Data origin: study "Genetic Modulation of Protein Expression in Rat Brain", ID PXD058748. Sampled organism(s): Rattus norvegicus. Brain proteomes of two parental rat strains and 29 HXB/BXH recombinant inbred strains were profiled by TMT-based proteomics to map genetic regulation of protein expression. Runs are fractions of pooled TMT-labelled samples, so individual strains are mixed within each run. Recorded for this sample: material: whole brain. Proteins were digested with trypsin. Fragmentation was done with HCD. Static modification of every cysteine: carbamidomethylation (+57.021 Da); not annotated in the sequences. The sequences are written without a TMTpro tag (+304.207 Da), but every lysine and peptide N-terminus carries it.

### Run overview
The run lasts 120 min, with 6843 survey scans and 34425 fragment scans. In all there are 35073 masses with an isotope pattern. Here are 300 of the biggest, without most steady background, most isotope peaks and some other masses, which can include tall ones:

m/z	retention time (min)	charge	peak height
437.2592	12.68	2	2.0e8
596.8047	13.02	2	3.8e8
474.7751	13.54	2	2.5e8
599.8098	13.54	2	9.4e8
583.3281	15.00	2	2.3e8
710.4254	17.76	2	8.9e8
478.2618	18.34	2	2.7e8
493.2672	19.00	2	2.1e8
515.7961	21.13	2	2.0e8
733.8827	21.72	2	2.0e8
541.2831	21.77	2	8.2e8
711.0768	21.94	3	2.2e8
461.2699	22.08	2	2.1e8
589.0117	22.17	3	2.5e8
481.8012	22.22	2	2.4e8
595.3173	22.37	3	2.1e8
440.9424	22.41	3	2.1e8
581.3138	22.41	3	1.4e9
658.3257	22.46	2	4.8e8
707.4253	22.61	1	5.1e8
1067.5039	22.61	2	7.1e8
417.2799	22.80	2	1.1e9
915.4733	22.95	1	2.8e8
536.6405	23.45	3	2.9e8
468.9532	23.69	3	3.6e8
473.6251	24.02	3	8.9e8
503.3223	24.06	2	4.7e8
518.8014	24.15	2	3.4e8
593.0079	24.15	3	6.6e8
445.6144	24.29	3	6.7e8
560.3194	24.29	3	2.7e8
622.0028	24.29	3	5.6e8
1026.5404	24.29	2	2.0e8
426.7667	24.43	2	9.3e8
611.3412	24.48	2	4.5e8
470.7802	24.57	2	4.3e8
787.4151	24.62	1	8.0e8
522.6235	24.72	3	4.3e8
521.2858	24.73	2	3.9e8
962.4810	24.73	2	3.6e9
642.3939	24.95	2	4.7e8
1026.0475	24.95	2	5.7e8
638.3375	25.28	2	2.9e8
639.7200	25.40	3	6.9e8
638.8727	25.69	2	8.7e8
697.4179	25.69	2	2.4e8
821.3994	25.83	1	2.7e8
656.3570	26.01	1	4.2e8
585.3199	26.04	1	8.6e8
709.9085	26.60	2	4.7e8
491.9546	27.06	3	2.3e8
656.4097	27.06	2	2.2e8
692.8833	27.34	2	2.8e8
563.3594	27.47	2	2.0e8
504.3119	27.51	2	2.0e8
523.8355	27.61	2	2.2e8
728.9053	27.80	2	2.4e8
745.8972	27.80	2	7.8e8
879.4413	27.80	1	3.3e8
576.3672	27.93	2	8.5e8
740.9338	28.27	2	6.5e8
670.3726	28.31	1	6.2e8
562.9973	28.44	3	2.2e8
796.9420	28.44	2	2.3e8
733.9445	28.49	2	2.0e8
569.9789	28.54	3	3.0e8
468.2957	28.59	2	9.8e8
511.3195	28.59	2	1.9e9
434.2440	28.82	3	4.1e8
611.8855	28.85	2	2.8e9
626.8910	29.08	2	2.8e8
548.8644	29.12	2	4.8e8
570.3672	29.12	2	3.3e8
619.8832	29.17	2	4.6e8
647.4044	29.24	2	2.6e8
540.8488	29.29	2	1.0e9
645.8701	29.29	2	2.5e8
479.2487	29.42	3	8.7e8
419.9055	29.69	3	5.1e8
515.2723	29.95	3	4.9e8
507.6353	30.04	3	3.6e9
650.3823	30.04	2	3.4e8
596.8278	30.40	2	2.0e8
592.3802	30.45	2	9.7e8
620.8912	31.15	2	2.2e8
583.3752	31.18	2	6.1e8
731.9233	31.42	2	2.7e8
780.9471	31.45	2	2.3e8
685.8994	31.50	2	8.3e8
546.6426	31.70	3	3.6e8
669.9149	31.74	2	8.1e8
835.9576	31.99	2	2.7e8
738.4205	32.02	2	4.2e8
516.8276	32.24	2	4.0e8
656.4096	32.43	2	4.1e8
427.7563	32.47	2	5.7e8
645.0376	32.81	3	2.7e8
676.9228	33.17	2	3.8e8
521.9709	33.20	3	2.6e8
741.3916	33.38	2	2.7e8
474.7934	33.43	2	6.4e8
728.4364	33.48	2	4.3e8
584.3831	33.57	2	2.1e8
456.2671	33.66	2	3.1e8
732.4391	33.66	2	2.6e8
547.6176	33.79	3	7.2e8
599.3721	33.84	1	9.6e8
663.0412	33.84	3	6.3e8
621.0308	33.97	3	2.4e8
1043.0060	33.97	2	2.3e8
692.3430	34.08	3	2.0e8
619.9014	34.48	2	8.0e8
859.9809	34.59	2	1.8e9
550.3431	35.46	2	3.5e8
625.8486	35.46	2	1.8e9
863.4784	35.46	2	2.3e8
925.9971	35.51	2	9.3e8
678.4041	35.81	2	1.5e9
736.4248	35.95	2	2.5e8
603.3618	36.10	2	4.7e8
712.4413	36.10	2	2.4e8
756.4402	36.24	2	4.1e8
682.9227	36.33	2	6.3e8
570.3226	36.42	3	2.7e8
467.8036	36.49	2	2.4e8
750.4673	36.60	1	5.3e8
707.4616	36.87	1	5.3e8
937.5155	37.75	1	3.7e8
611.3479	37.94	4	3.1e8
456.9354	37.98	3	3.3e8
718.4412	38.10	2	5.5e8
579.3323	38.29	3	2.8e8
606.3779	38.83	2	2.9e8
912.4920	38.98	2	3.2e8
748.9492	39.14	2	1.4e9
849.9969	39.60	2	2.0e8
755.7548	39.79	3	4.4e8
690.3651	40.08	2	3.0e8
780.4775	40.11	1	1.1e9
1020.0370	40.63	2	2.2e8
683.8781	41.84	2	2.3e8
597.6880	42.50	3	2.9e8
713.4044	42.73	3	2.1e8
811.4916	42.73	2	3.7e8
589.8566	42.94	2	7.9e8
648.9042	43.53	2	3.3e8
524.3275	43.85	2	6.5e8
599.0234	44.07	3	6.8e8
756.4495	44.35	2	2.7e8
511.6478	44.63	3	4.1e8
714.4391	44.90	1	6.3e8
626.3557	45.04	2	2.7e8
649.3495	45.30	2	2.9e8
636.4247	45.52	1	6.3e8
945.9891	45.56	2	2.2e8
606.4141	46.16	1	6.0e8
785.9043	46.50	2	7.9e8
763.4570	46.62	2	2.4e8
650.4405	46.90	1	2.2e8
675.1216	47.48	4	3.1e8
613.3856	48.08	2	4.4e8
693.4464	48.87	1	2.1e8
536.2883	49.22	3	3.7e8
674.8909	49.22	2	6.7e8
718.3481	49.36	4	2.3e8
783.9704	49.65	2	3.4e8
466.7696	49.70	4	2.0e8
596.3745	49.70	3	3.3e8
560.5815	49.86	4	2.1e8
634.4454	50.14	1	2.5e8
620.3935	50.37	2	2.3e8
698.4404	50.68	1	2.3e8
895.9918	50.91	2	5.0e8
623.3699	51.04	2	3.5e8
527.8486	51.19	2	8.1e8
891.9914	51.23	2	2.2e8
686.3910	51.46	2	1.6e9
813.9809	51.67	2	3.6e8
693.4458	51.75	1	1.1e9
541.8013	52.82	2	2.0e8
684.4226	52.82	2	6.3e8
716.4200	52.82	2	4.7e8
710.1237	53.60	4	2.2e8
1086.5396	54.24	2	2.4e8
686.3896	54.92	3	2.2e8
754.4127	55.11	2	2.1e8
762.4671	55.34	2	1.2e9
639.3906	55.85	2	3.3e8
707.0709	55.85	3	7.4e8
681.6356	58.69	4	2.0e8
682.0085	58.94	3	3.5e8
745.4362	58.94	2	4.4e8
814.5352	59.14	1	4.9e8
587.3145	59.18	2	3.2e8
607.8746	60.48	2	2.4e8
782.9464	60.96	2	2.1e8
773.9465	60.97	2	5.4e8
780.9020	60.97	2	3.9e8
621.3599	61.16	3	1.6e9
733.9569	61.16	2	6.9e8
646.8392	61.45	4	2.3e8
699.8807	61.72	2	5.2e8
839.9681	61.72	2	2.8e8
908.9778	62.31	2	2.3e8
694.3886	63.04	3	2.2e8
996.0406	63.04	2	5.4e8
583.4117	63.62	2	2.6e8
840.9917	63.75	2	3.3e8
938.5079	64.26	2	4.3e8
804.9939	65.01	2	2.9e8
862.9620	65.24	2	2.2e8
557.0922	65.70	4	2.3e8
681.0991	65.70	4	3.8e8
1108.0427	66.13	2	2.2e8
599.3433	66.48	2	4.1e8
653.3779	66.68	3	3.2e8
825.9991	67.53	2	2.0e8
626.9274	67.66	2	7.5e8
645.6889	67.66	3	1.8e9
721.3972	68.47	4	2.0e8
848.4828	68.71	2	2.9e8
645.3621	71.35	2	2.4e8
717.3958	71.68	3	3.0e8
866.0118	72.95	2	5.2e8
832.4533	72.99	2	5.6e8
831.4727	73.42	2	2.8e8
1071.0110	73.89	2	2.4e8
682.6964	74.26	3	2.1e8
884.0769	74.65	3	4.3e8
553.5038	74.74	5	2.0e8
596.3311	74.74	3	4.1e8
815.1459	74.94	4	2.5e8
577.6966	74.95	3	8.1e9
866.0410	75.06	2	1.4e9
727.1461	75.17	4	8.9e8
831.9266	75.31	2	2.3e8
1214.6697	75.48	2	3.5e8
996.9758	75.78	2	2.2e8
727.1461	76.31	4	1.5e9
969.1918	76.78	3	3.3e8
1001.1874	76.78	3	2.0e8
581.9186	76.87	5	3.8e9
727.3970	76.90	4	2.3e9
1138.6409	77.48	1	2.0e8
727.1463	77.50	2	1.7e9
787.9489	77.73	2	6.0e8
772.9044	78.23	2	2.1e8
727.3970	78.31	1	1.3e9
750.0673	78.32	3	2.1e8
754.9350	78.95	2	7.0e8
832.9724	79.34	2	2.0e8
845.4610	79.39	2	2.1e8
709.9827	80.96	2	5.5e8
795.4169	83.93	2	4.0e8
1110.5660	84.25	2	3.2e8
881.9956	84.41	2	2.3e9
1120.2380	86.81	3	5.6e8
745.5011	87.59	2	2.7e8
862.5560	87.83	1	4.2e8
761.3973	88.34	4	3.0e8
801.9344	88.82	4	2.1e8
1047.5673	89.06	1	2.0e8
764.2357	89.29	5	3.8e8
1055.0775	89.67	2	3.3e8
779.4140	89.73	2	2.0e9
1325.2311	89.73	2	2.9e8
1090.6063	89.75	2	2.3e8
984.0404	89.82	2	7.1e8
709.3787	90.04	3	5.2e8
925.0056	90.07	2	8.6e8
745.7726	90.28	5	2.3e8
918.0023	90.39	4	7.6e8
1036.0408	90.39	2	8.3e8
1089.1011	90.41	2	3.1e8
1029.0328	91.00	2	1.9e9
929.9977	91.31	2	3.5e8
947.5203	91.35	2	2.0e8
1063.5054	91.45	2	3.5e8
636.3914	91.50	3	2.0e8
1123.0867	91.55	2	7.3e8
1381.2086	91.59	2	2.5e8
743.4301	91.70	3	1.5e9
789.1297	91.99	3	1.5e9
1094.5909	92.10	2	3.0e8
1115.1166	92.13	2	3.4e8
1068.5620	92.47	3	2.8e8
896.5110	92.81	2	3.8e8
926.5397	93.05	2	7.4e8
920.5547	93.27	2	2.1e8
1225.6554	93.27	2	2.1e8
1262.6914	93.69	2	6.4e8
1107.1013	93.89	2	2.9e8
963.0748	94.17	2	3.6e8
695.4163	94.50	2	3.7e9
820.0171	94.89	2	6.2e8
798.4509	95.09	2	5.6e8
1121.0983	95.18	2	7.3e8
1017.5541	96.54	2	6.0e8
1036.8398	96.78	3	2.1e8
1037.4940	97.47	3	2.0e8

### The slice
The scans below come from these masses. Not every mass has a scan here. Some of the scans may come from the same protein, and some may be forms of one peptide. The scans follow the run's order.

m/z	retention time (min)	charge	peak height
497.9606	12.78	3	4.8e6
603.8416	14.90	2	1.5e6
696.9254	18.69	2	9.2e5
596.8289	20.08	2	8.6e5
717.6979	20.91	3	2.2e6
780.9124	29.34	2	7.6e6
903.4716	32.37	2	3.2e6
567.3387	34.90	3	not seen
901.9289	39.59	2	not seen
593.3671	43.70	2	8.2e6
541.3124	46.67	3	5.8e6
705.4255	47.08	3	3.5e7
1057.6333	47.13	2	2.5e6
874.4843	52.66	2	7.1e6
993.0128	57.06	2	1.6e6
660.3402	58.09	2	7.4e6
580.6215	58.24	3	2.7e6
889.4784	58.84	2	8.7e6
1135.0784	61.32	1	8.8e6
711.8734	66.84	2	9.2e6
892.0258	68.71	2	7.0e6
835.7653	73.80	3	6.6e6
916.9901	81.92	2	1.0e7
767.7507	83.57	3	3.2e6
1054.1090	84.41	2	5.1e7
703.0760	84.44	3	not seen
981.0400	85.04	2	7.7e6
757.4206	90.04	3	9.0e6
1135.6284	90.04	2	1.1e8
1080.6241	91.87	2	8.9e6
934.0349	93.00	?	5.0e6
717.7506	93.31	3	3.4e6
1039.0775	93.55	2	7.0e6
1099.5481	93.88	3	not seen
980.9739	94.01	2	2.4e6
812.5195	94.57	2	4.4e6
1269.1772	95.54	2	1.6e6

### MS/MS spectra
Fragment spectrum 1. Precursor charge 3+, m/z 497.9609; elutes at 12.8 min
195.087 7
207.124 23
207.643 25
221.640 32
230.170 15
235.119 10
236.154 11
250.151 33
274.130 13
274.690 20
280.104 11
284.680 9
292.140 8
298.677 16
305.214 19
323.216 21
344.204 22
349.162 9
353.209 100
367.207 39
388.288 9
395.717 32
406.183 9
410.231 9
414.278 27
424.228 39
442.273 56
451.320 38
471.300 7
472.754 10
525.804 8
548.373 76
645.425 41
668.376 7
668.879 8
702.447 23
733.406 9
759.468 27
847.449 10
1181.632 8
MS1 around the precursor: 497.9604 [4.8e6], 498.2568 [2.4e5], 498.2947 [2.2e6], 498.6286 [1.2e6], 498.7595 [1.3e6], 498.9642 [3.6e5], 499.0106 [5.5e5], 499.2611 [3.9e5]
Candidate sequences:
1. HGPHGGPPK [0.99]
Annotated peaks:
451.32,y1+
548.37,y2+
274.69,y2++
645.43,y3+
323.22,y3++
702.45,y4+
759.47,y5+
525.80,y8++
442.27,b1+
221.64,b1++
250.15,b2++
298.68,b3++
733.41,b4+
367.21,b4++
395.72,b5++
847.45,b6+
424.23,b6++
472.75,b7++
414.28,a1+
471.30,a2+
195.09,int HG
207.12,int PH-CO
235.12,int PH
292.14,int GPH
349.16,int GPHG
305.21,cleaved tag

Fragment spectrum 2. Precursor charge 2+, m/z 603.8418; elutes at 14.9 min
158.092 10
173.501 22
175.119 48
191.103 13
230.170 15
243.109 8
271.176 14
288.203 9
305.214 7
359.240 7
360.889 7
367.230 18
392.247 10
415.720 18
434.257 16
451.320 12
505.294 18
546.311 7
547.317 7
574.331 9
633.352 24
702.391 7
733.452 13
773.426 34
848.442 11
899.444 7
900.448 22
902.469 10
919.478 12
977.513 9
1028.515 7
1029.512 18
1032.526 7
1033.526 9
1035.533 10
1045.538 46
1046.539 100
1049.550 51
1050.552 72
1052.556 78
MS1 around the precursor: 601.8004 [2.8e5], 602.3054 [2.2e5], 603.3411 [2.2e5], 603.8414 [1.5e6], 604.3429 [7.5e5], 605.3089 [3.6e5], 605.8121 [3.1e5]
Candidate sequences:
1. EAQQSALR [0.99]
Annotated peaks:
175.12,y1+
288.20,y2+
359.24,y3+
574.33,y5+
702.39,y6+
773.43,y7+
434.26,b1+
505.29,b2+
633.35,b3+
848.44,b5+
919.48,b6+
158.09,y1-NH3+
271.18,y2-NH3+
305.21,cleaved tag

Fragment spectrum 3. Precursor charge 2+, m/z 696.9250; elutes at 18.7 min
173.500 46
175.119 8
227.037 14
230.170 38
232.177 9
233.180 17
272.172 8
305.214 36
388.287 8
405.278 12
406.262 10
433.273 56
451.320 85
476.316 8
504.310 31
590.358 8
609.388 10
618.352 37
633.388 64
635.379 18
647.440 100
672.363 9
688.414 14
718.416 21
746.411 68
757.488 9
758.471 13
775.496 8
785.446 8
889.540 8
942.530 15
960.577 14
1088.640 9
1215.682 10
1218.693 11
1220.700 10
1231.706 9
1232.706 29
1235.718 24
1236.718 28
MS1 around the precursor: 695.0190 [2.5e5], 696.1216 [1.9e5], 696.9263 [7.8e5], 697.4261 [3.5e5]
Candidate sequences:
1. QANQPVK [0.98]
Annotated peaks:
451.32,y1+
647.44,y3+
775.50,y4+
889.54,y5+
960.58,y6+
433.27,b1+
504.31,b2+
618.35,b3+
746.41,b4+
942.53,b6+
757.49,y4-H2O+
758.47,y4-NH3+
405.28,a1+
476.32,a2+
590.36,a3+
718.42,a4+
688.41,prec-NH3++
305.21,cleaved tag

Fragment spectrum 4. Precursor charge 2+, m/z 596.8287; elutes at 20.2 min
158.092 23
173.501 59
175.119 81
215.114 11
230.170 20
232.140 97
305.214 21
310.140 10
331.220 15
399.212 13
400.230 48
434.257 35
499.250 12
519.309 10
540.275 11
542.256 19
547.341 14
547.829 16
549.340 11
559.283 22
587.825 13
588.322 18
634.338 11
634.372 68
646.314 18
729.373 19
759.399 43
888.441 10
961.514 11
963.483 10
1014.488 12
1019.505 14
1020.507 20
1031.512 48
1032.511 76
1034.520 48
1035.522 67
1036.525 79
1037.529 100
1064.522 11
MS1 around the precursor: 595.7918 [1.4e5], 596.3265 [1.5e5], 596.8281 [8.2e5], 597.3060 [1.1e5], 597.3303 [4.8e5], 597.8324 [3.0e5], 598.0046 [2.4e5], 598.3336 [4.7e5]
Candidate sequences:
1. ELSPTEGR [0.98]
Annotated peaks:
175.12,y1+
232.14,y2+
559.28,y5+
646.31,y6+
759.40,y7+
434.26,b1+
547.34,b2+
634.37,b3+
961.51,b6+
158.09,y1-NH3+
215.11,y2-NH3+
542.26,y5-NH3+
587.83,prec-H2O++
305.21,cleaved tag
588.32,prec-H2O++ isotope

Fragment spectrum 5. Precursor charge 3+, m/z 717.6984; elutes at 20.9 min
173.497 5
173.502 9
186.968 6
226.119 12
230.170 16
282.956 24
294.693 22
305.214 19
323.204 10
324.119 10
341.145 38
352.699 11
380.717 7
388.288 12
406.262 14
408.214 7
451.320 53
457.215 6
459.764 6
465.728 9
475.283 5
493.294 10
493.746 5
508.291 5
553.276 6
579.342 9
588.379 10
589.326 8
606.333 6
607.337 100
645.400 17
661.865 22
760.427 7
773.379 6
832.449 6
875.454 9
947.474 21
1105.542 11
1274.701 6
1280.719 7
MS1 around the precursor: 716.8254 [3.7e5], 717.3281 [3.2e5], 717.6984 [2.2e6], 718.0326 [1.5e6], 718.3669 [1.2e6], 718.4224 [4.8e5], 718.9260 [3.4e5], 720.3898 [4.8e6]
Candidate sequences:
1. TSNPQDVTEDDGHK [0.99]
Annotated peaks:
451.32,y1+
588.38,y2+
294.69,y2++
645.40,y3+
323.20,y3++
760.43,y4+
380.72,y4++
875.45,y5+
1105.54,y7+
553.28,y7++
406.26,b1+
493.29,b2+
607.34,b3+
832.45,b5+
947.47,b6+
493.75,y6-H2O++
475.28,b2-H2O+
589.33,b3-H2O+
579.34,a3+
226.12,int PQ
341.15,int PQD
305.21,cleaved tag

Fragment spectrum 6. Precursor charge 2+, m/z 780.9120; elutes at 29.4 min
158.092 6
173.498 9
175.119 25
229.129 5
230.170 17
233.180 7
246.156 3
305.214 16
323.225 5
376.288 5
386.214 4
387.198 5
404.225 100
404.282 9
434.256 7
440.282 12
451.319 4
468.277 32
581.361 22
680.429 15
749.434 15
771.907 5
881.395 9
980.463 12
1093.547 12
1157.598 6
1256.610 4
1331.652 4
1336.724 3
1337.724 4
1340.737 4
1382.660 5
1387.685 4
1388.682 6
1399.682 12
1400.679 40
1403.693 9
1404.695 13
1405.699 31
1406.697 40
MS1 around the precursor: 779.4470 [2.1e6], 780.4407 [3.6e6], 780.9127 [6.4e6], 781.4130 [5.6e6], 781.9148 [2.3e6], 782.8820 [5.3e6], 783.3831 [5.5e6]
Candidate sequences:
1. YLVTSSSDGTAR [0.99]
Annotated peaks:
175.12,y1+
246.16,y2+
404.23,y4+
881.40,y9+
980.46,y10+
1093.55,y11+
468.28,b1+
581.36,b2+
680.43,b3+
1157.60,b8+
158.09,y1-NH3+
229.13,y2-NH3+
386.21,y4-H2O+
387.20,y4-NH3+
440.28,a1+
771.91,prec-H2O++
305.21,cleaved tag

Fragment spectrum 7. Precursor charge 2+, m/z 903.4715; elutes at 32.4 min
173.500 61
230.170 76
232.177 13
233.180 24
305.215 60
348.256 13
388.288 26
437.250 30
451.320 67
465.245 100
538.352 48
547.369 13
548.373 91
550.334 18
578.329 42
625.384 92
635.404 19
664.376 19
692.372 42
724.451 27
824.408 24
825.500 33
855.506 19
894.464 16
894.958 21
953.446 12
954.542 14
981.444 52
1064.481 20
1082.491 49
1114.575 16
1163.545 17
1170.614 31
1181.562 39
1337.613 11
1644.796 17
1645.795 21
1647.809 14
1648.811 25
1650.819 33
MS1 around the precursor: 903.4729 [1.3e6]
Candidate sequences:
1. CLNCETVSSK [0.99]
Annotated peaks:
451.32,y1+
538.35,y2+
625.38,y3+
724.45,y4+
825.50,y5+
954.54,y6+
1114.58,y7+
465.25,b1+
578.33,b2+
692.37,b3+
981.44,b5+
1082.49,b6+
1181.56,b7+
1064.48,b6-H2O+
1163.55,b7-H2O+
1337.61,b9-H2O+
437.25,a1+
550.33,a2+
664.38,a3+
953.45,a5+
894.46,prec-H2O++
894.96,prec-NH3++
305.22,cleaved tag

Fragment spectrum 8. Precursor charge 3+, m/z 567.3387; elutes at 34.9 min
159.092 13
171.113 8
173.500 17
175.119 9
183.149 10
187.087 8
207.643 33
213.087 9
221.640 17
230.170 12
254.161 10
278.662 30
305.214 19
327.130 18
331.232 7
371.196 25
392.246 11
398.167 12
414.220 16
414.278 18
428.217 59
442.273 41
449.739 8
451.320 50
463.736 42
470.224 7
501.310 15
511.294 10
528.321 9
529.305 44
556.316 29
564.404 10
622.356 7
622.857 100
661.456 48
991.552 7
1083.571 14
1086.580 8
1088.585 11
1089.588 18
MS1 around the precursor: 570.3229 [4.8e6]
Candidate sequences:
1. SHPDNAIPIK [0.99]
Annotated peaks:
451.32,y1+
564.40,y2+
661.46,y3+
331.23,y3++
392.25,b1+
529.31,b2+
371.20,b4++
428.22,b5++
463.74,b6++
511.29,b2-H2O+
501.31,a2+
327.13,int PDN
398.17,int PDNA
305.21,cleaved tag

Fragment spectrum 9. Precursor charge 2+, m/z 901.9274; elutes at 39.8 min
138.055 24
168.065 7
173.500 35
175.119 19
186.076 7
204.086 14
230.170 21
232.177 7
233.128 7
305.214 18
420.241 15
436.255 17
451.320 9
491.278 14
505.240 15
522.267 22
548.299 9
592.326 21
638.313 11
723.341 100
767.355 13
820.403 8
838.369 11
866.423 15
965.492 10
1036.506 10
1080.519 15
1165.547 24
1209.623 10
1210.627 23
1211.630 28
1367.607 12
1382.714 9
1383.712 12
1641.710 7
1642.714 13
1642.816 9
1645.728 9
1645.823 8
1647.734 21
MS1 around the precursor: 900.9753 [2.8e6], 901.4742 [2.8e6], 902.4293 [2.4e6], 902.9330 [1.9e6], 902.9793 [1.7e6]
Candidate sequences:
1. MSDEVVDSNPYSR [0.99]
Annotated peaks:
175.12,y1+
522.27,y4+
723.34,y6+
838.37,y7+
1036.51,y9+
1165.55,y10+
1367.61,y12+
436.26,b1+
638.31,b3+
767.36,b4+
866.42,b5+
965.49,b6+
1080.52,b7+
505.24,y4-NH3+
305.21,cleaved tag

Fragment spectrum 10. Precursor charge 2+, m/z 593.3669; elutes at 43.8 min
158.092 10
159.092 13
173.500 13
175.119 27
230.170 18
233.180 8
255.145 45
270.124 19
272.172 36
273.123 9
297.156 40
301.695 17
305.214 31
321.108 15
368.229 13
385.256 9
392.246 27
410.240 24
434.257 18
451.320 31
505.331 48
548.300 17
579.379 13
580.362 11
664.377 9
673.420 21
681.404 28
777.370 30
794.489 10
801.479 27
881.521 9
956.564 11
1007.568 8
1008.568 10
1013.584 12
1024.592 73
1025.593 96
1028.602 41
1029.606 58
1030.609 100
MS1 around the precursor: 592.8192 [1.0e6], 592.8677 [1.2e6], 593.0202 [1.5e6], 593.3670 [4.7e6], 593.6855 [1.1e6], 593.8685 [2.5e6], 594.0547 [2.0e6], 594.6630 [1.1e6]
Candidate sequences:
1. SLPAQIPR [0.40]
2. SLPAIQPR [0.35]
These differ by one swap of neighbours.
Annotated peaks (top candidate):
175.12,y1+
272.17,y2+
385.26,y3+
681.40,y6+
794.49,y7+
392.25,b1+
505.33,b2+
673.42,b4+
801.48,b5+
158.09,y1-NH3+
255.15,y2-NH3+
368.23,y3-NH3+
664.38,y6-NH3+
297.16,int PAQ
410.24,int LPAQ
305.21,cleaved tag

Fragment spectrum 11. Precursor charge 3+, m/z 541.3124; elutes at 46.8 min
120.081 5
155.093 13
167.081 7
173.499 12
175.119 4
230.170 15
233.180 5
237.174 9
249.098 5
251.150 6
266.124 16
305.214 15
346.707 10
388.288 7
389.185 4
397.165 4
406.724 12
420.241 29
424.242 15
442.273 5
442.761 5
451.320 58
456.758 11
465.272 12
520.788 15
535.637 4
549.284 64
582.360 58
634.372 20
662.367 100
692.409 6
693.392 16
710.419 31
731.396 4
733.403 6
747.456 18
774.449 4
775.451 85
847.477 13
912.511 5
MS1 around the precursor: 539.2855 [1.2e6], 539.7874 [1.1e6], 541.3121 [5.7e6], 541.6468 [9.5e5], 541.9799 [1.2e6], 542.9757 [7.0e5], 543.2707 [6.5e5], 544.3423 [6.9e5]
Candidate sequences:
1. DELLHQMK [0.99]
Annotated peaks:
451.32,y1+
582.36,y2+
710.42,y3+
847.48,y4+
424.24,y4++
420.24,b1+
549.28,b2+
662.37,b3+
775.45,b4+
912.51,b5+
456.76,b5++
520.79,b6++
692.41,y3-H2O+
693.39,y3-NH3+
634.37,a3+
747.46,a4+
535.64,prec-NH3+++
251.15,int LH
266.12,int HQ
397.17,int HQM
305.21,cleaved tag

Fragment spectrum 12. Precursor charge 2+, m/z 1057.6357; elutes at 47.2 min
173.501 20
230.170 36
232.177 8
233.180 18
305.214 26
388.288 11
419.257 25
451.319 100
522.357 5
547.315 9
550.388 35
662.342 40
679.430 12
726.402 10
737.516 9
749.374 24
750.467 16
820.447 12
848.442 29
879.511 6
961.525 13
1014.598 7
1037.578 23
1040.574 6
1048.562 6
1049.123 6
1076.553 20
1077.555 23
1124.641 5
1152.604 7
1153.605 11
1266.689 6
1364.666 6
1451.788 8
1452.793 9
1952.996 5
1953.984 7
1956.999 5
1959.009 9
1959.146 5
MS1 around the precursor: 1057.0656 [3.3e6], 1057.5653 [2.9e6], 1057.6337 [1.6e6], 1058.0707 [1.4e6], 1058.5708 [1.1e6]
Candidate sequences:
1. KEEEVNNLVK [0.99]
Annotated peaks:
451.32,y1+
550.39,y2+
737.52,b1+
1124.64,b4+
1451.79,b7+
726.40,b7++
1049.12,prec-NH3++
305.21,cleaved tag
1452.79,b7+ isotope

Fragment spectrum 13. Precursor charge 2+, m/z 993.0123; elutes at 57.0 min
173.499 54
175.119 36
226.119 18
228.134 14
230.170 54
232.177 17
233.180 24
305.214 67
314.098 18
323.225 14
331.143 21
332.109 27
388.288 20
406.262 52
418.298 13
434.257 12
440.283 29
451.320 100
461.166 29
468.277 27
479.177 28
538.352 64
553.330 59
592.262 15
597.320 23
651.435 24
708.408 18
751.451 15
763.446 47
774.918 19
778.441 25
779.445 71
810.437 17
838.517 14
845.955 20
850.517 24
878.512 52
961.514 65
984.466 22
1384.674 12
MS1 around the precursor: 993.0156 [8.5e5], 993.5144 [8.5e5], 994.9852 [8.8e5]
Candidate sequences:
1. YEM[Oxidation]TSDTWISK [0.99]
Annotated peaks:
451.32,y1+
538.35,y2+
651.44,y3+
468.28,b1+
597.32,b2+
440.28,a1+
305.21,cleaved tag

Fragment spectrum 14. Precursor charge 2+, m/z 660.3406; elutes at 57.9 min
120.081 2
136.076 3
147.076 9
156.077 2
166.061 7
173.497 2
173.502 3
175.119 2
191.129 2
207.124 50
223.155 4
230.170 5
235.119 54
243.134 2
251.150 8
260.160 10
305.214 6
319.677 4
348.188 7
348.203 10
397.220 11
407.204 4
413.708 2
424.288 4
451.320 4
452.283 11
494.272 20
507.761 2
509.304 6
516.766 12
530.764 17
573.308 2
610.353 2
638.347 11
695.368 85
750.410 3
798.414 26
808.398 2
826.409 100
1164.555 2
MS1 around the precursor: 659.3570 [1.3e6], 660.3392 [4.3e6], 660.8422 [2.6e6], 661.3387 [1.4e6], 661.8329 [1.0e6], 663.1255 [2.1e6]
Candidate sequences:
1. FGEGMPHLQ [0.99]
Annotated peaks:
147.08,y1+
260.16,y2+
397.22,y3+
494.27,y4+
452.28,b1+
509.30,b2+
638.35,b3+
695.37,b4+
826.41,b5+
530.76,b7++
243.13,y2-NH3+
808.40,b5-H2O+
424.29,a1+
610.35,a3+
798.41,a5+
207.12,int PH-CO
223.16,int HL-CO
235.12,int PH
251.15,int HL
348.20,int PHL
120.08,immonium F
305.21,cleaved tag

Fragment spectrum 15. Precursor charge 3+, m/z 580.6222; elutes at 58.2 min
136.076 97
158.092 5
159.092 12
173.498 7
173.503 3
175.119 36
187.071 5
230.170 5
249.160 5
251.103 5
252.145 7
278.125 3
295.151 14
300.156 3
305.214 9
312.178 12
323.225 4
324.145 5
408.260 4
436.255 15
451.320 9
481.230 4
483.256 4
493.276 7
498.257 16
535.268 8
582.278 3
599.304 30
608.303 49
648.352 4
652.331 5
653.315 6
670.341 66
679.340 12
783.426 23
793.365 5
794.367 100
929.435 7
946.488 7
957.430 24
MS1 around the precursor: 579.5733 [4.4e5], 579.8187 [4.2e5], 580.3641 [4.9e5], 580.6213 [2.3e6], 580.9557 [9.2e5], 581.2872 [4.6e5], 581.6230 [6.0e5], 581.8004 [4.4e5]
Candidate sequences:
1. MGDADYLATWHR [0.99]
Annotated peaks:
175.12,y1+
312.18,y2+
498.26,y3+
599.30,y4+
300.16,y4++
670.34,y5+
783.43,y6+
946.49,y7+
436.26,b1+
493.28,b2+
608.30,b3+
679.34,b4+
794.37,b5+
957.43,b6+
158.09,y1-NH3+
295.15,y2-NH3+
481.23,y3-NH3+
582.28,y4-NH3+
652.33,y5-H2O+
653.32,y5-NH3+
408.26,a1+
929.44,a6+
187.07,int DA
324.15,int WH
136.08,immonium Y
159.09,immonium W
305.21,cleaved tag

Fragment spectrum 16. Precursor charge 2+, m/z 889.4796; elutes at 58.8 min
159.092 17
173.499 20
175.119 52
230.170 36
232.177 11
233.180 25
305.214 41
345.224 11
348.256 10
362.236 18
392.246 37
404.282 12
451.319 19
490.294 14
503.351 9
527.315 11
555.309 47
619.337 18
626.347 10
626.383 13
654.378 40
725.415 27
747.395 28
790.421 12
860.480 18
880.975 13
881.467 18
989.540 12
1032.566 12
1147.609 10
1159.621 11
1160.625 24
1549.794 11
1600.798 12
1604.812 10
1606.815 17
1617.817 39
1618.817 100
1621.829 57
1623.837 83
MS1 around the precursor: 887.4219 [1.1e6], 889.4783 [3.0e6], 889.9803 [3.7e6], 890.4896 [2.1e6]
Candidate sequences:
1. GQEQLQSAWTGLR [0.99]
Annotated peaks:
175.12,y1+
345.22,y3+
790.42,y7+
1159.62,y10+
362.24,b1+
490.29,b2+
619.34,b3+
747.40,b4+
860.48,b5+
159.09,immonium W
305.21,cleaved tag

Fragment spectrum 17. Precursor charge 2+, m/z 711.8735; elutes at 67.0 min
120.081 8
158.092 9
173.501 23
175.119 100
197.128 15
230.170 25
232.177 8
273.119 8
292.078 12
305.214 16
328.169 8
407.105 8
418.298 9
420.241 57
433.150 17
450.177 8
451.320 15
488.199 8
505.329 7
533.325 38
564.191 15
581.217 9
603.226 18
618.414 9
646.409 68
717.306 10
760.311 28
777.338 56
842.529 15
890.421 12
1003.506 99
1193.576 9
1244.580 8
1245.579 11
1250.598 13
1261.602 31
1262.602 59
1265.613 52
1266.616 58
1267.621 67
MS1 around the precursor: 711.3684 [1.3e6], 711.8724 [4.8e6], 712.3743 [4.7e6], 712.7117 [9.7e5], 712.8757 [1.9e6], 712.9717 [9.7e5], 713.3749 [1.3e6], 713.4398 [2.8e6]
Candidate sequences:
1. DLLPVMCDR [0.99]
Annotated peaks:
175.12,y1+
450.18,y3+
581.22,y4+
777.34,y6+
890.42,y7+
1003.51,y8+
420.24,b1+
533.33,b2+
646.41,b3+
842.53,b5+
158.09,y1-NH3+
273.12,y2-NH3+
433.15,y3-NH3+
564.19,y4-NH3+
760.31,y6-NH3+
505.33,a2+
618.41,a3+
197.13,int PV
292.08,int MC
328.17,int PVM
407.11,int MCD
488.20,int PVMC
603.23,int PVMCD
305.21,cleaved tag

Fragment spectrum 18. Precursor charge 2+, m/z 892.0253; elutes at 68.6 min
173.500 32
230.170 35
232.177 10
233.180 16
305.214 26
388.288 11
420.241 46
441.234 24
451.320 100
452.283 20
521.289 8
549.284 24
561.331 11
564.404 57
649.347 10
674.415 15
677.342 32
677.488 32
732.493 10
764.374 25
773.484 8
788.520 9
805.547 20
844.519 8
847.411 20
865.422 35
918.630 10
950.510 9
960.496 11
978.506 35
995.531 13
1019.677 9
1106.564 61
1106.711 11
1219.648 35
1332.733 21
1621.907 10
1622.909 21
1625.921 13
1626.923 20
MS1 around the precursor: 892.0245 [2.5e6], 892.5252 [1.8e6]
Candidate sequences:
1. DEQSTLQLLK [0.99]
Annotated peaks:
451.32,y1+
564.40,y2+
677.49,y3+
805.55,y4+
918.63,y5+
1019.68,y6+
1106.71,y7+
420.24,b1+
549.28,b2+
677.34,b3+
764.37,b4+
865.42,b5+
978.51,b6+
1106.56,b7+
1219.65,b8+
1332.73,b9+
788.52,y4-NH3+
847.41,b5-H2O+
960.50,b6-H2O+
521.29,a2+
649.35,a3+
950.51,a6+
305.21,cleaved tag

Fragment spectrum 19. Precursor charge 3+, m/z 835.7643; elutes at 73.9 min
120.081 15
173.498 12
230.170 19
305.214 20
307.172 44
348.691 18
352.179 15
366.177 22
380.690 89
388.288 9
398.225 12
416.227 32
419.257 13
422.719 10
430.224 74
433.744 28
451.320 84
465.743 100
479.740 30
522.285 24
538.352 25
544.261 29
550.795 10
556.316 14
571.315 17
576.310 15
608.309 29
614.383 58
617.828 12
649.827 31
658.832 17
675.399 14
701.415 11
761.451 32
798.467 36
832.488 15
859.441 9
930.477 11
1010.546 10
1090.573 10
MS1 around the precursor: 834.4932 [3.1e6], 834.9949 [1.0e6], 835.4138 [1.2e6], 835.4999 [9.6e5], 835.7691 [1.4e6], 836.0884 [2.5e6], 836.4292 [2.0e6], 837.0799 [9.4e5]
Candidate sequences:
1. NHGM[Oxidation]VALGDTVEEAFYK [0.90]
Annotated peaks:
451.32,y1+
614.38,y2+
761.45,y3+
832.49,y4+
1090.57,y6+
419.26,b1+
556.32,b2+
307.17,b3++
380.69,b4++
859.44,b5+
430.22,b5++
930.48,b6+
465.74,b6++
522.29,b7++
550.80,b8++
608.31,b9++
658.83,b10++
649.83,b10-H2O++
120.08,immonium F
305.21,cleaved tag

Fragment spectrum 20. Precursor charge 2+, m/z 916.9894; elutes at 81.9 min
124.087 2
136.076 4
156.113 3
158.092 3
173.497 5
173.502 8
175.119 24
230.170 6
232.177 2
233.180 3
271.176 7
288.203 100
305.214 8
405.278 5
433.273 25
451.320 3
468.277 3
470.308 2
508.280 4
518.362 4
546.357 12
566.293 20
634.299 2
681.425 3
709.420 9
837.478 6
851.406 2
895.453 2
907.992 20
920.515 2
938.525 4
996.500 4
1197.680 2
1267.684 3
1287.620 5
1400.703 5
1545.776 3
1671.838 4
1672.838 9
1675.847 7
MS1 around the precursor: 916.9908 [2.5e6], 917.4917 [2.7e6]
Candidate sequences:
1. QLYQTLTDYDIR [0.99]
Annotated peaks:
175.12,y1+
288.20,y2+
566.29,y4+
895.45,y7+
996.50,y8+
1287.62,y10+
1400.70,y11+
433.27,b1+
546.36,b2+
709.42,b3+
837.48,b4+
938.53,b5+
1267.68,b8+
1545.78,b10+
158.09,y1-NH3+
271.18,y2-NH3+
920.52,b5-H2O+
405.28,a1+
518.36,a2+
681.43,a3+
136.08,immonium Y
305.21,cleaved tag

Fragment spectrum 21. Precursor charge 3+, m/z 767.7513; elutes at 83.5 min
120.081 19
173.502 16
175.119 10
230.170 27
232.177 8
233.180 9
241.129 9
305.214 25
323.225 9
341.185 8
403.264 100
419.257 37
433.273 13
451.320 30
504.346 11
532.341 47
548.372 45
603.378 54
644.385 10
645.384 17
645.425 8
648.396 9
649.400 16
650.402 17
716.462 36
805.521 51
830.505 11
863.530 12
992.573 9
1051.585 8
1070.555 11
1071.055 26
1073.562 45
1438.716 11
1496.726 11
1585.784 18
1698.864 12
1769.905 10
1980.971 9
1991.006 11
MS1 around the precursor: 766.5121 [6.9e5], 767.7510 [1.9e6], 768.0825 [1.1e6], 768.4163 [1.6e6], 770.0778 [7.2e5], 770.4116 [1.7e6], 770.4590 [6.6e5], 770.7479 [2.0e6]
Candidate sequences:
1. NLALFEEEMDTRPK [0.99]
Annotated peaks:
451.32,y1+
548.37,y2+
805.52,y4+
403.26,y4++
1051.59,y6+
1438.72,y9+
1585.78,y10+
1698.86,y11+
1769.91,y12+
419.26,b1+
532.34,b2+
603.38,b3+
716.46,b4+
863.53,b5+
992.57,b6+
1496.73,b10+
504.35,a2+
120.08,immonium F
305.21,cleaved tag

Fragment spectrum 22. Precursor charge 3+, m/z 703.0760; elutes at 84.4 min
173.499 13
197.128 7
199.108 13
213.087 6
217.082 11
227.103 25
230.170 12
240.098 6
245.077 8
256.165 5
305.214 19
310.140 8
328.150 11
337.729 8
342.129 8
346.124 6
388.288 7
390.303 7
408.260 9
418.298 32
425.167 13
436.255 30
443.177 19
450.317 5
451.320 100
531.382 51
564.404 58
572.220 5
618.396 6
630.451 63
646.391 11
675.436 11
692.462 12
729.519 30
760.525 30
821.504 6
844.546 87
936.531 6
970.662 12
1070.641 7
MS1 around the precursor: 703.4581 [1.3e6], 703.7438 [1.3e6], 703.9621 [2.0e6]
Candidate sequences:
1. LLVVDPETDEQLK [0.99]
Annotated peaks:
451.32,y1+
564.40,y2+
692.46,y3+
821.50,y4+
936.53,y5+
418.30,b1+
531.38,b2+
630.45,b3+
729.52,b4+
844.55,b5+
1070.64,b7+
675.44,y3-NH3+
390.30,a1+
199.11,int PE-CO
213.09,int DP
217.08,int TD
227.10,int PE
245.08,int DE
310.14,int PET-H2O
328.15,int PET
342.13,int DPE
346.12,int ETD
443.18,int DPET
572.22,int PETDE
305.21,cleaved tag

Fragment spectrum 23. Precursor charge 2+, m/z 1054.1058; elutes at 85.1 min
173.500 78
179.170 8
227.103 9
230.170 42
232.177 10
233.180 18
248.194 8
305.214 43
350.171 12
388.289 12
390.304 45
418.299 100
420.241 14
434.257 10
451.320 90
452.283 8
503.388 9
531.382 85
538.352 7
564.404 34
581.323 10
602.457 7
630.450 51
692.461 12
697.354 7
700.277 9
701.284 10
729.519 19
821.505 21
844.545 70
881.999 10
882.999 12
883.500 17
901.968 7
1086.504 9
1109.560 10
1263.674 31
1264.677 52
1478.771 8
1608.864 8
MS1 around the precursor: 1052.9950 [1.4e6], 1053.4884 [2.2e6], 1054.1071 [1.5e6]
Same neutral mass as scan 22, in a different charge state. Shared peaks include scan 22's b2+, b3+, b4+, b5+, y1+, y2+, y3+ and y4+.
Candidate sequences:
1. LLVVDPETDEQLK [0.99]
Annotated peaks:
451.32,y1+
564.40,y2+
692.46,y3+
821.51,y4+
1263.67,y8+
418.30,b1+
531.38,b2+
630.45,b3+
729.52,b4+
844.55,b5+
390.30,a1+
503.39,a2+
602.46,a3+
227.10,int PE
700.28,int PETDEQ
305.21,cleaved tag

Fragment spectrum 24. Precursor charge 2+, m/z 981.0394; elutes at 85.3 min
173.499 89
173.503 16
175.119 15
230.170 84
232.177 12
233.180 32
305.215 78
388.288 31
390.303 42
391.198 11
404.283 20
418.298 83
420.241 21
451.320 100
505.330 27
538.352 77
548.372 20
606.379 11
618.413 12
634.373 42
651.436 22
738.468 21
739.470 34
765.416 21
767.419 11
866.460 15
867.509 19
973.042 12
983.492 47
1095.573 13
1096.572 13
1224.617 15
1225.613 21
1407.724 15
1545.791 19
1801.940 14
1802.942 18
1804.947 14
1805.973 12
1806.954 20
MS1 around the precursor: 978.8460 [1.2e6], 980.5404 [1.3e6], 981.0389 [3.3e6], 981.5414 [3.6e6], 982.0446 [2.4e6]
Candidate sequences:
1. LSEMTDLESISK [0.99]
Annotated peaks:
451.32,y1+
538.35,y2+
651.44,y3+
738.47,y4+
867.51,y5+
418.30,b1+
505.33,b2+
634.37,b3+
765.42,b4+
866.46,b5+
390.30,a1+
606.38,a3+
305.22,cleaved tag

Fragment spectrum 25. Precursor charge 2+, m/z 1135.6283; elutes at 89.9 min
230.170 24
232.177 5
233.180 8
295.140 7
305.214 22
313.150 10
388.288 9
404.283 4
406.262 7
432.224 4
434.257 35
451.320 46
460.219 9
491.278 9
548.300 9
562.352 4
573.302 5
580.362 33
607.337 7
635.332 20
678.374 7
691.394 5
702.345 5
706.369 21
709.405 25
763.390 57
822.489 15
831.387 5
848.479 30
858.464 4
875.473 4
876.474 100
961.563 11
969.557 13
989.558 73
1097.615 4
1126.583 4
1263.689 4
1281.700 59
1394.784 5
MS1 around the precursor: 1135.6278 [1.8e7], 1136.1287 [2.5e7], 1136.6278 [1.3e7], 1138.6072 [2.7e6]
Candidate sequences:
1. EGGSAGLIPSQFLEEK [0.99]
Annotated peaks:
451.32,y1+
580.36,y2+
709.41,y3+
822.49,y4+
969.56,y5+
1097.62,y6+
1281.70,y8+
1394.78,y9+
434.26,b1+
491.28,b2+
548.30,b3+
635.33,b4+
706.37,b5+
763.39,b6+
876.47,b7+
989.56,b8+
562.35,y2-H2O+
691.39,y3-H2O+
1263.69,y8-H2O+
858.46,b7-H2O+
406.26,a1+
607.34,a4+
678.37,a5+
848.48,a7+
961.56,a8+
295.14,int PSQ-H2O
313.15,int PSQ
460.22,int PSQF
573.30,int PSQFL
702.35,int PSQFLE
305.21,cleaved tag

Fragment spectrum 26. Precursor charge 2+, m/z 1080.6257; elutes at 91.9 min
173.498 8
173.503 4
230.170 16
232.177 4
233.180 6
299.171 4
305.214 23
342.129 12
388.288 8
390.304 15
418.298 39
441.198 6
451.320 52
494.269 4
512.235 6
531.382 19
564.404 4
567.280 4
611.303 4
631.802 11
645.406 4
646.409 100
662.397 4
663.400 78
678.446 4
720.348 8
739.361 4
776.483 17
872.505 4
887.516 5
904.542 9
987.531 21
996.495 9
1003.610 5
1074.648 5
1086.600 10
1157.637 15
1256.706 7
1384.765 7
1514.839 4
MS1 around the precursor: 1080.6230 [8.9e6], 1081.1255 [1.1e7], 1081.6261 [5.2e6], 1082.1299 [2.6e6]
Candidate sequences:
1. LLDPEDVAVQLPDK [0.99]
Annotated peaks:
451.32,y1+
663.40,y3+
776.48,y4+
904.54,y5+
1003.61,y6+
1074.65,y7+
1514.84,y11+
418.30,b1+
531.38,b2+
646.41,b3+
872.51,b5+
987.53,b6+
1086.60,b7+
1157.64,b8+
1256.71,b9+
1384.77,b10+
887.52,y5-NH3+
390.30,a1+
299.17,int AVQ
342.13,int DPE
441.20,int PEDV
512.24,int PEDVA
611.30,int PEDVAV
305.21,cleaved tag

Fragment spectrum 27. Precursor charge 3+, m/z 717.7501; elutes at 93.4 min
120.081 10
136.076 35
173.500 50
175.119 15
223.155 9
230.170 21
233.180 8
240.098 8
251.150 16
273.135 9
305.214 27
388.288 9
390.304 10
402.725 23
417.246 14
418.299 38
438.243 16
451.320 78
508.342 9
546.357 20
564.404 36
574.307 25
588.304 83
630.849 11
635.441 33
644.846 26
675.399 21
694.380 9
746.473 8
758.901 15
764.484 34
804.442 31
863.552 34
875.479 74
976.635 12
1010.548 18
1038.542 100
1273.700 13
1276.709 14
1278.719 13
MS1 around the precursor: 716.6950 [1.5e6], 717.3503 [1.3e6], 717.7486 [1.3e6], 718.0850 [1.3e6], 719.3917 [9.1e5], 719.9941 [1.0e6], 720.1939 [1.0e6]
Candidate sequences:
1. IQEEAYHLVEAIK [0.99]
Annotated peaks:
451.32,y1+
564.40,y2+
635.44,y3+
764.48,y4+
863.55,y5+
976.64,y6+
418.30,b1+
546.36,b2+
675.40,b3+
804.44,b4+
875.48,b5+
1038.54,b6+
588.30,b7++
644.85,b8++
694.38,b9++
758.90,b10++
746.47,y4-H2O+
390.30,a1+
1010.55,a6+
223.16,int HL-CO
251.15,int HL
136.08,immonium Y
305.21,cleaved tag

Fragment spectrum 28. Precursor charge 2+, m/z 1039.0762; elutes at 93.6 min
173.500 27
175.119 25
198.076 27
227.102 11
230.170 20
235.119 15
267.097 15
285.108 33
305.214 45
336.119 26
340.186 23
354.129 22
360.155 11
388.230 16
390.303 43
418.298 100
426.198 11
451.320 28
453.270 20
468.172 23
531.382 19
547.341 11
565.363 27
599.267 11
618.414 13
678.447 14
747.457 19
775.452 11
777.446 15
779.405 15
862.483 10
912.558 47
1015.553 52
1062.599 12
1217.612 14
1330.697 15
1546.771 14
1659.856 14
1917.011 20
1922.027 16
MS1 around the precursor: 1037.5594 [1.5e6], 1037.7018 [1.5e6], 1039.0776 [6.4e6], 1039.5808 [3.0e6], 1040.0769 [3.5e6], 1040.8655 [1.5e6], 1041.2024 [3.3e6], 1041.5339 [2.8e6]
Candidate sequences:
1. LLSELSDASIQVENVR [0.99]
Annotated peaks:
175.12,y1+
388.23,y3+
1015.55,y9+
1217.61,y11+
1330.70,y12+
1546.77,y14+
1659.86,y15+
418.30,b1+
531.38,b2+
618.41,b3+
747.46,b4+
1062.60,b7+
390.30,a1+
305.21,cleaved tag

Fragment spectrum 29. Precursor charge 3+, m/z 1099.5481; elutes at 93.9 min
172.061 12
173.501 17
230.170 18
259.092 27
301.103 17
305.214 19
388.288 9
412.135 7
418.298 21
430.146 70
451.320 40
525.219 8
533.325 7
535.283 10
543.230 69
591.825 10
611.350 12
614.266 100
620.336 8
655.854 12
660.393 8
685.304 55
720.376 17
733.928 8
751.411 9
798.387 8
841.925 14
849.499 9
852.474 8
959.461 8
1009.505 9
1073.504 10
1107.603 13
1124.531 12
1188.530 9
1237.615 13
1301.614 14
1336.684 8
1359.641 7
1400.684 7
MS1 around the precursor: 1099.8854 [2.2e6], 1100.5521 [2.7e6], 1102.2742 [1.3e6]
Candidate sequences:
1. LHQGAEELGAEWGALAGAAQACGEAVAAAGR [0.90]
Annotated peaks:
1359.64,y15+
418.30,b1+
535.28,b7++
591.83,b8++
620.34,b9++
655.85,b10++
720.38,b11++
841.93,b13++
305.21,cleaved tag

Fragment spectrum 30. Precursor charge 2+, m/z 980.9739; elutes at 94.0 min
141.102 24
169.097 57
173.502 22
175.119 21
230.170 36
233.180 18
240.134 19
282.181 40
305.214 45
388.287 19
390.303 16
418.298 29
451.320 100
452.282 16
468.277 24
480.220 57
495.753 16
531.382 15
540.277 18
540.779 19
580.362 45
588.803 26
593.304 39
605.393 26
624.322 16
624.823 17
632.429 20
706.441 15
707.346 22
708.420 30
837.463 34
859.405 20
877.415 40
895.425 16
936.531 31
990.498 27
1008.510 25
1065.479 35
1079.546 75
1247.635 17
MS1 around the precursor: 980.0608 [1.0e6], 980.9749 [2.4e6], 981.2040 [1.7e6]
Candidate sequences:
1. FESLDQEMNSLMGR [0.60]
Annotated peaks:
175.12,y1+
1065.48,y9+
452.28,b1+
305.21,cleaved tag

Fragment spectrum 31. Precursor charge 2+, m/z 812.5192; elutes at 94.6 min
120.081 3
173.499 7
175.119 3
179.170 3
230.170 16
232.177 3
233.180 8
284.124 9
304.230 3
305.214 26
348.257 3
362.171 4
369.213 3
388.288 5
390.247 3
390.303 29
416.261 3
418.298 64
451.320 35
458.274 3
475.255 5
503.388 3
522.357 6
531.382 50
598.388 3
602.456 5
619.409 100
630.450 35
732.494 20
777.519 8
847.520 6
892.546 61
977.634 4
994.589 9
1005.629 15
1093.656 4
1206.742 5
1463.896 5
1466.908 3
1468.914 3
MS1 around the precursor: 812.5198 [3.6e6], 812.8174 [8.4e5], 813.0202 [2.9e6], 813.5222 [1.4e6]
Candidate sequences:
1. ILVFDIPAK [0.99]
Annotated peaks:
451.32,y1+
522.36,y2+
619.41,y3+
732.49,y4+
847.52,y5+
994.59,y6+
1093.66,y7+
1206.74,y8+
418.30,b1+
531.38,b2+
630.45,b3+
777.52,b4+
892.55,b5+
1005.63,b6+
390.30,a1+
503.39,a2+
602.46,a3+
977.63,a6+
362.17,int VFD
475.26,int LVFD
120.08,immonium F
305.21,cleaved tag

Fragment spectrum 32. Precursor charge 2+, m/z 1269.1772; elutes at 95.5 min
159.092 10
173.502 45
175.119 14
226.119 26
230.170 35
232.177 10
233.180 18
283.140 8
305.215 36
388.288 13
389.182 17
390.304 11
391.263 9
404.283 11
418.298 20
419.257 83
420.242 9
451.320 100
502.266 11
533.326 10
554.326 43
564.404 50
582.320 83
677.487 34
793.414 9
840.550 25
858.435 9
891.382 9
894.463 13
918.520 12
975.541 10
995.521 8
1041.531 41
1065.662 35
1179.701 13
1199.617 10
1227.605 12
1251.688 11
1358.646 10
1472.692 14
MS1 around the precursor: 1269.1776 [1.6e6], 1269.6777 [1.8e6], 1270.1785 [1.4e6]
Candidate sequences:
1. NYPNTFWMNPQYLIK [0.99]
Annotated peaks:
451.32,y1+
564.40,y2+
677.49,y3+
840.55,y4+
1065.66,y6+
1179.70,y7+
419.26,b1+
582.32,b2+
793.41,b4+
894.46,b5+
1041.53,b6+
1227.61,b7+
1358.65,b8+
1472.69,b9+
391.26,a1+
554.33,a2+
1199.62,a7+
226.12,int PQ
389.18,int PQY
502.27,int PQYL
159.09,immonium W
305.22,cleaved tag

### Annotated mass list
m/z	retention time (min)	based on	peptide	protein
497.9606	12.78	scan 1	HGPHGGPPK	Iqsec1
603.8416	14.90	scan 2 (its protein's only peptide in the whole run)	EAQQSALR	Trip11 (rests on one peptide)
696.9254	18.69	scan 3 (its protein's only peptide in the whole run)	QANQPVK	Wdr41 (rests on one peptide)
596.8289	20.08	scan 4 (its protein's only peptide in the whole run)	ELSPTEGR	Herc3 (rests on one peptide)
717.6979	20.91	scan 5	TSNPQDVTEDDGHK	Brain-specific K-Cl cotransporter KCC3a isoform (Q6T7Y2)
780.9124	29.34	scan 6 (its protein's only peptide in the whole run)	YLVTSSSDGTAR	Ahi1 (rests on one peptide)
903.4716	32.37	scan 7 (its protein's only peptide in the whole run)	CLNCETVSSK	Usp46 (rests on one peptide)
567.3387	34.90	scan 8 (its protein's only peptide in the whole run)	SHPDNAIPIK	Ctdnep1 (rests on one peptide)
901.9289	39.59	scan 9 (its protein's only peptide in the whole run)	MSDEVVDSNPYSR	Uba5 (rests on one peptide)
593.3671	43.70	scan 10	SLPAQIPR (only a guess)	-
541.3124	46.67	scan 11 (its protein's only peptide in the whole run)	DELLHQMK	Bltp3b (rests on one peptide)
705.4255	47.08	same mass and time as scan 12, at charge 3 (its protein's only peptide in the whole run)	KEEEVNNLVK	Pecr (rests on one peptide)
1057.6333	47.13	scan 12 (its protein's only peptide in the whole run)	KEEEVNNLVK	Pecr (rests on one peptide)
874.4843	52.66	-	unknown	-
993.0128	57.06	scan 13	YEM[Oxidation]TSDTWISK	Dpp10
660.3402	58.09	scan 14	FGEGMPHLQ	Hdac6
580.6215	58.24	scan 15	MGDADYLATWHR	Hdac6
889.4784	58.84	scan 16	GQEQLQSAWTGLR	Sptbn4
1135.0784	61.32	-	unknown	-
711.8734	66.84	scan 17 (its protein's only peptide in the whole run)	DLLPVMCDR	Usp7 (rests on one peptide)
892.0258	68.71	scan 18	DEQSTLQLLK	Sptbn4
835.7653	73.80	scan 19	NHGM[Oxidation]VALGDTVEEAFYK	Add2
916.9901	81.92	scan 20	QLYQTLTDYDIR	Csnk2a1
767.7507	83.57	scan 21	NLALFEEEMDTRPK	Brain-specific K-Cl cotransporter KCC3a isoform (Q6T7Y2)
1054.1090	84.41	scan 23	LLVVDPETDEQLK	Nherf1
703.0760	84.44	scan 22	LLVVDPETDEQLK	Nherf1
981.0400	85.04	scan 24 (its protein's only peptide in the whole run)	LSEMTDLESISK	Abca8a (rests on one peptide)
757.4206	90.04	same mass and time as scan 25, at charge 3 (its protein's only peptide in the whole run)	EGGSAGLIPSQFLEEK	Pals2 (rests on one peptide)
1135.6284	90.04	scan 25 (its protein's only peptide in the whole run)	EGGSAGLIPSQFLEEK	Pals2 (rests on one peptide)
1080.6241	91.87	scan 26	LLDPEDVAVQLPDK	Utrn
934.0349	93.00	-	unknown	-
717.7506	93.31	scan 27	IQEEAYHLVEAIK	Cyp2j3
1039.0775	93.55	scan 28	LLSELSDASIQVENVR	Utrn
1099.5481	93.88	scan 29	LHQGAEELGAEWGALAGAAQACGEAVAAAGR	Sptbn4
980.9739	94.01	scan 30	FESLDQEMNSLMGR (uncertain)	Sptbn4, if the peptide is right
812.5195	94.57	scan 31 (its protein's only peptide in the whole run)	ILVFDIPAK	Wdr54 (rests on one peptide)
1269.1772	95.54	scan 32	NYPNTFWMNPQYLIK	Capn2

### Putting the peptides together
- Scans 5 and 21: 2 peptides of Brain-specific K-Cl cotransporter KCC3a isoform (Q6T7Y2). These scans cover residues 72-85 and 107-120 of its 156 residues.
- Scans 14 and 15: 2 peptides of Protein deacetylase HDAC6 (Hdac6, A0A8I6GM68). These scans cover residues 740-751 and 1175-1183 of its 1183 residues.
- Scans 16, 18 and 29: 3 peptides of Spectrin, beta, non-erythrocytic 4 (Sptbn4, A0A0G2K677). These scans cover residues 1103-1133, 1639-1651 and 1696-1705 of its 2609 residues. Scan 30 may belong here too.
- Scans 26 and 28: 2 peptides of Utrophin (Utrn, G3V7L1). These scans cover residues 227-240 and 1693-1708 of its 3419 residues.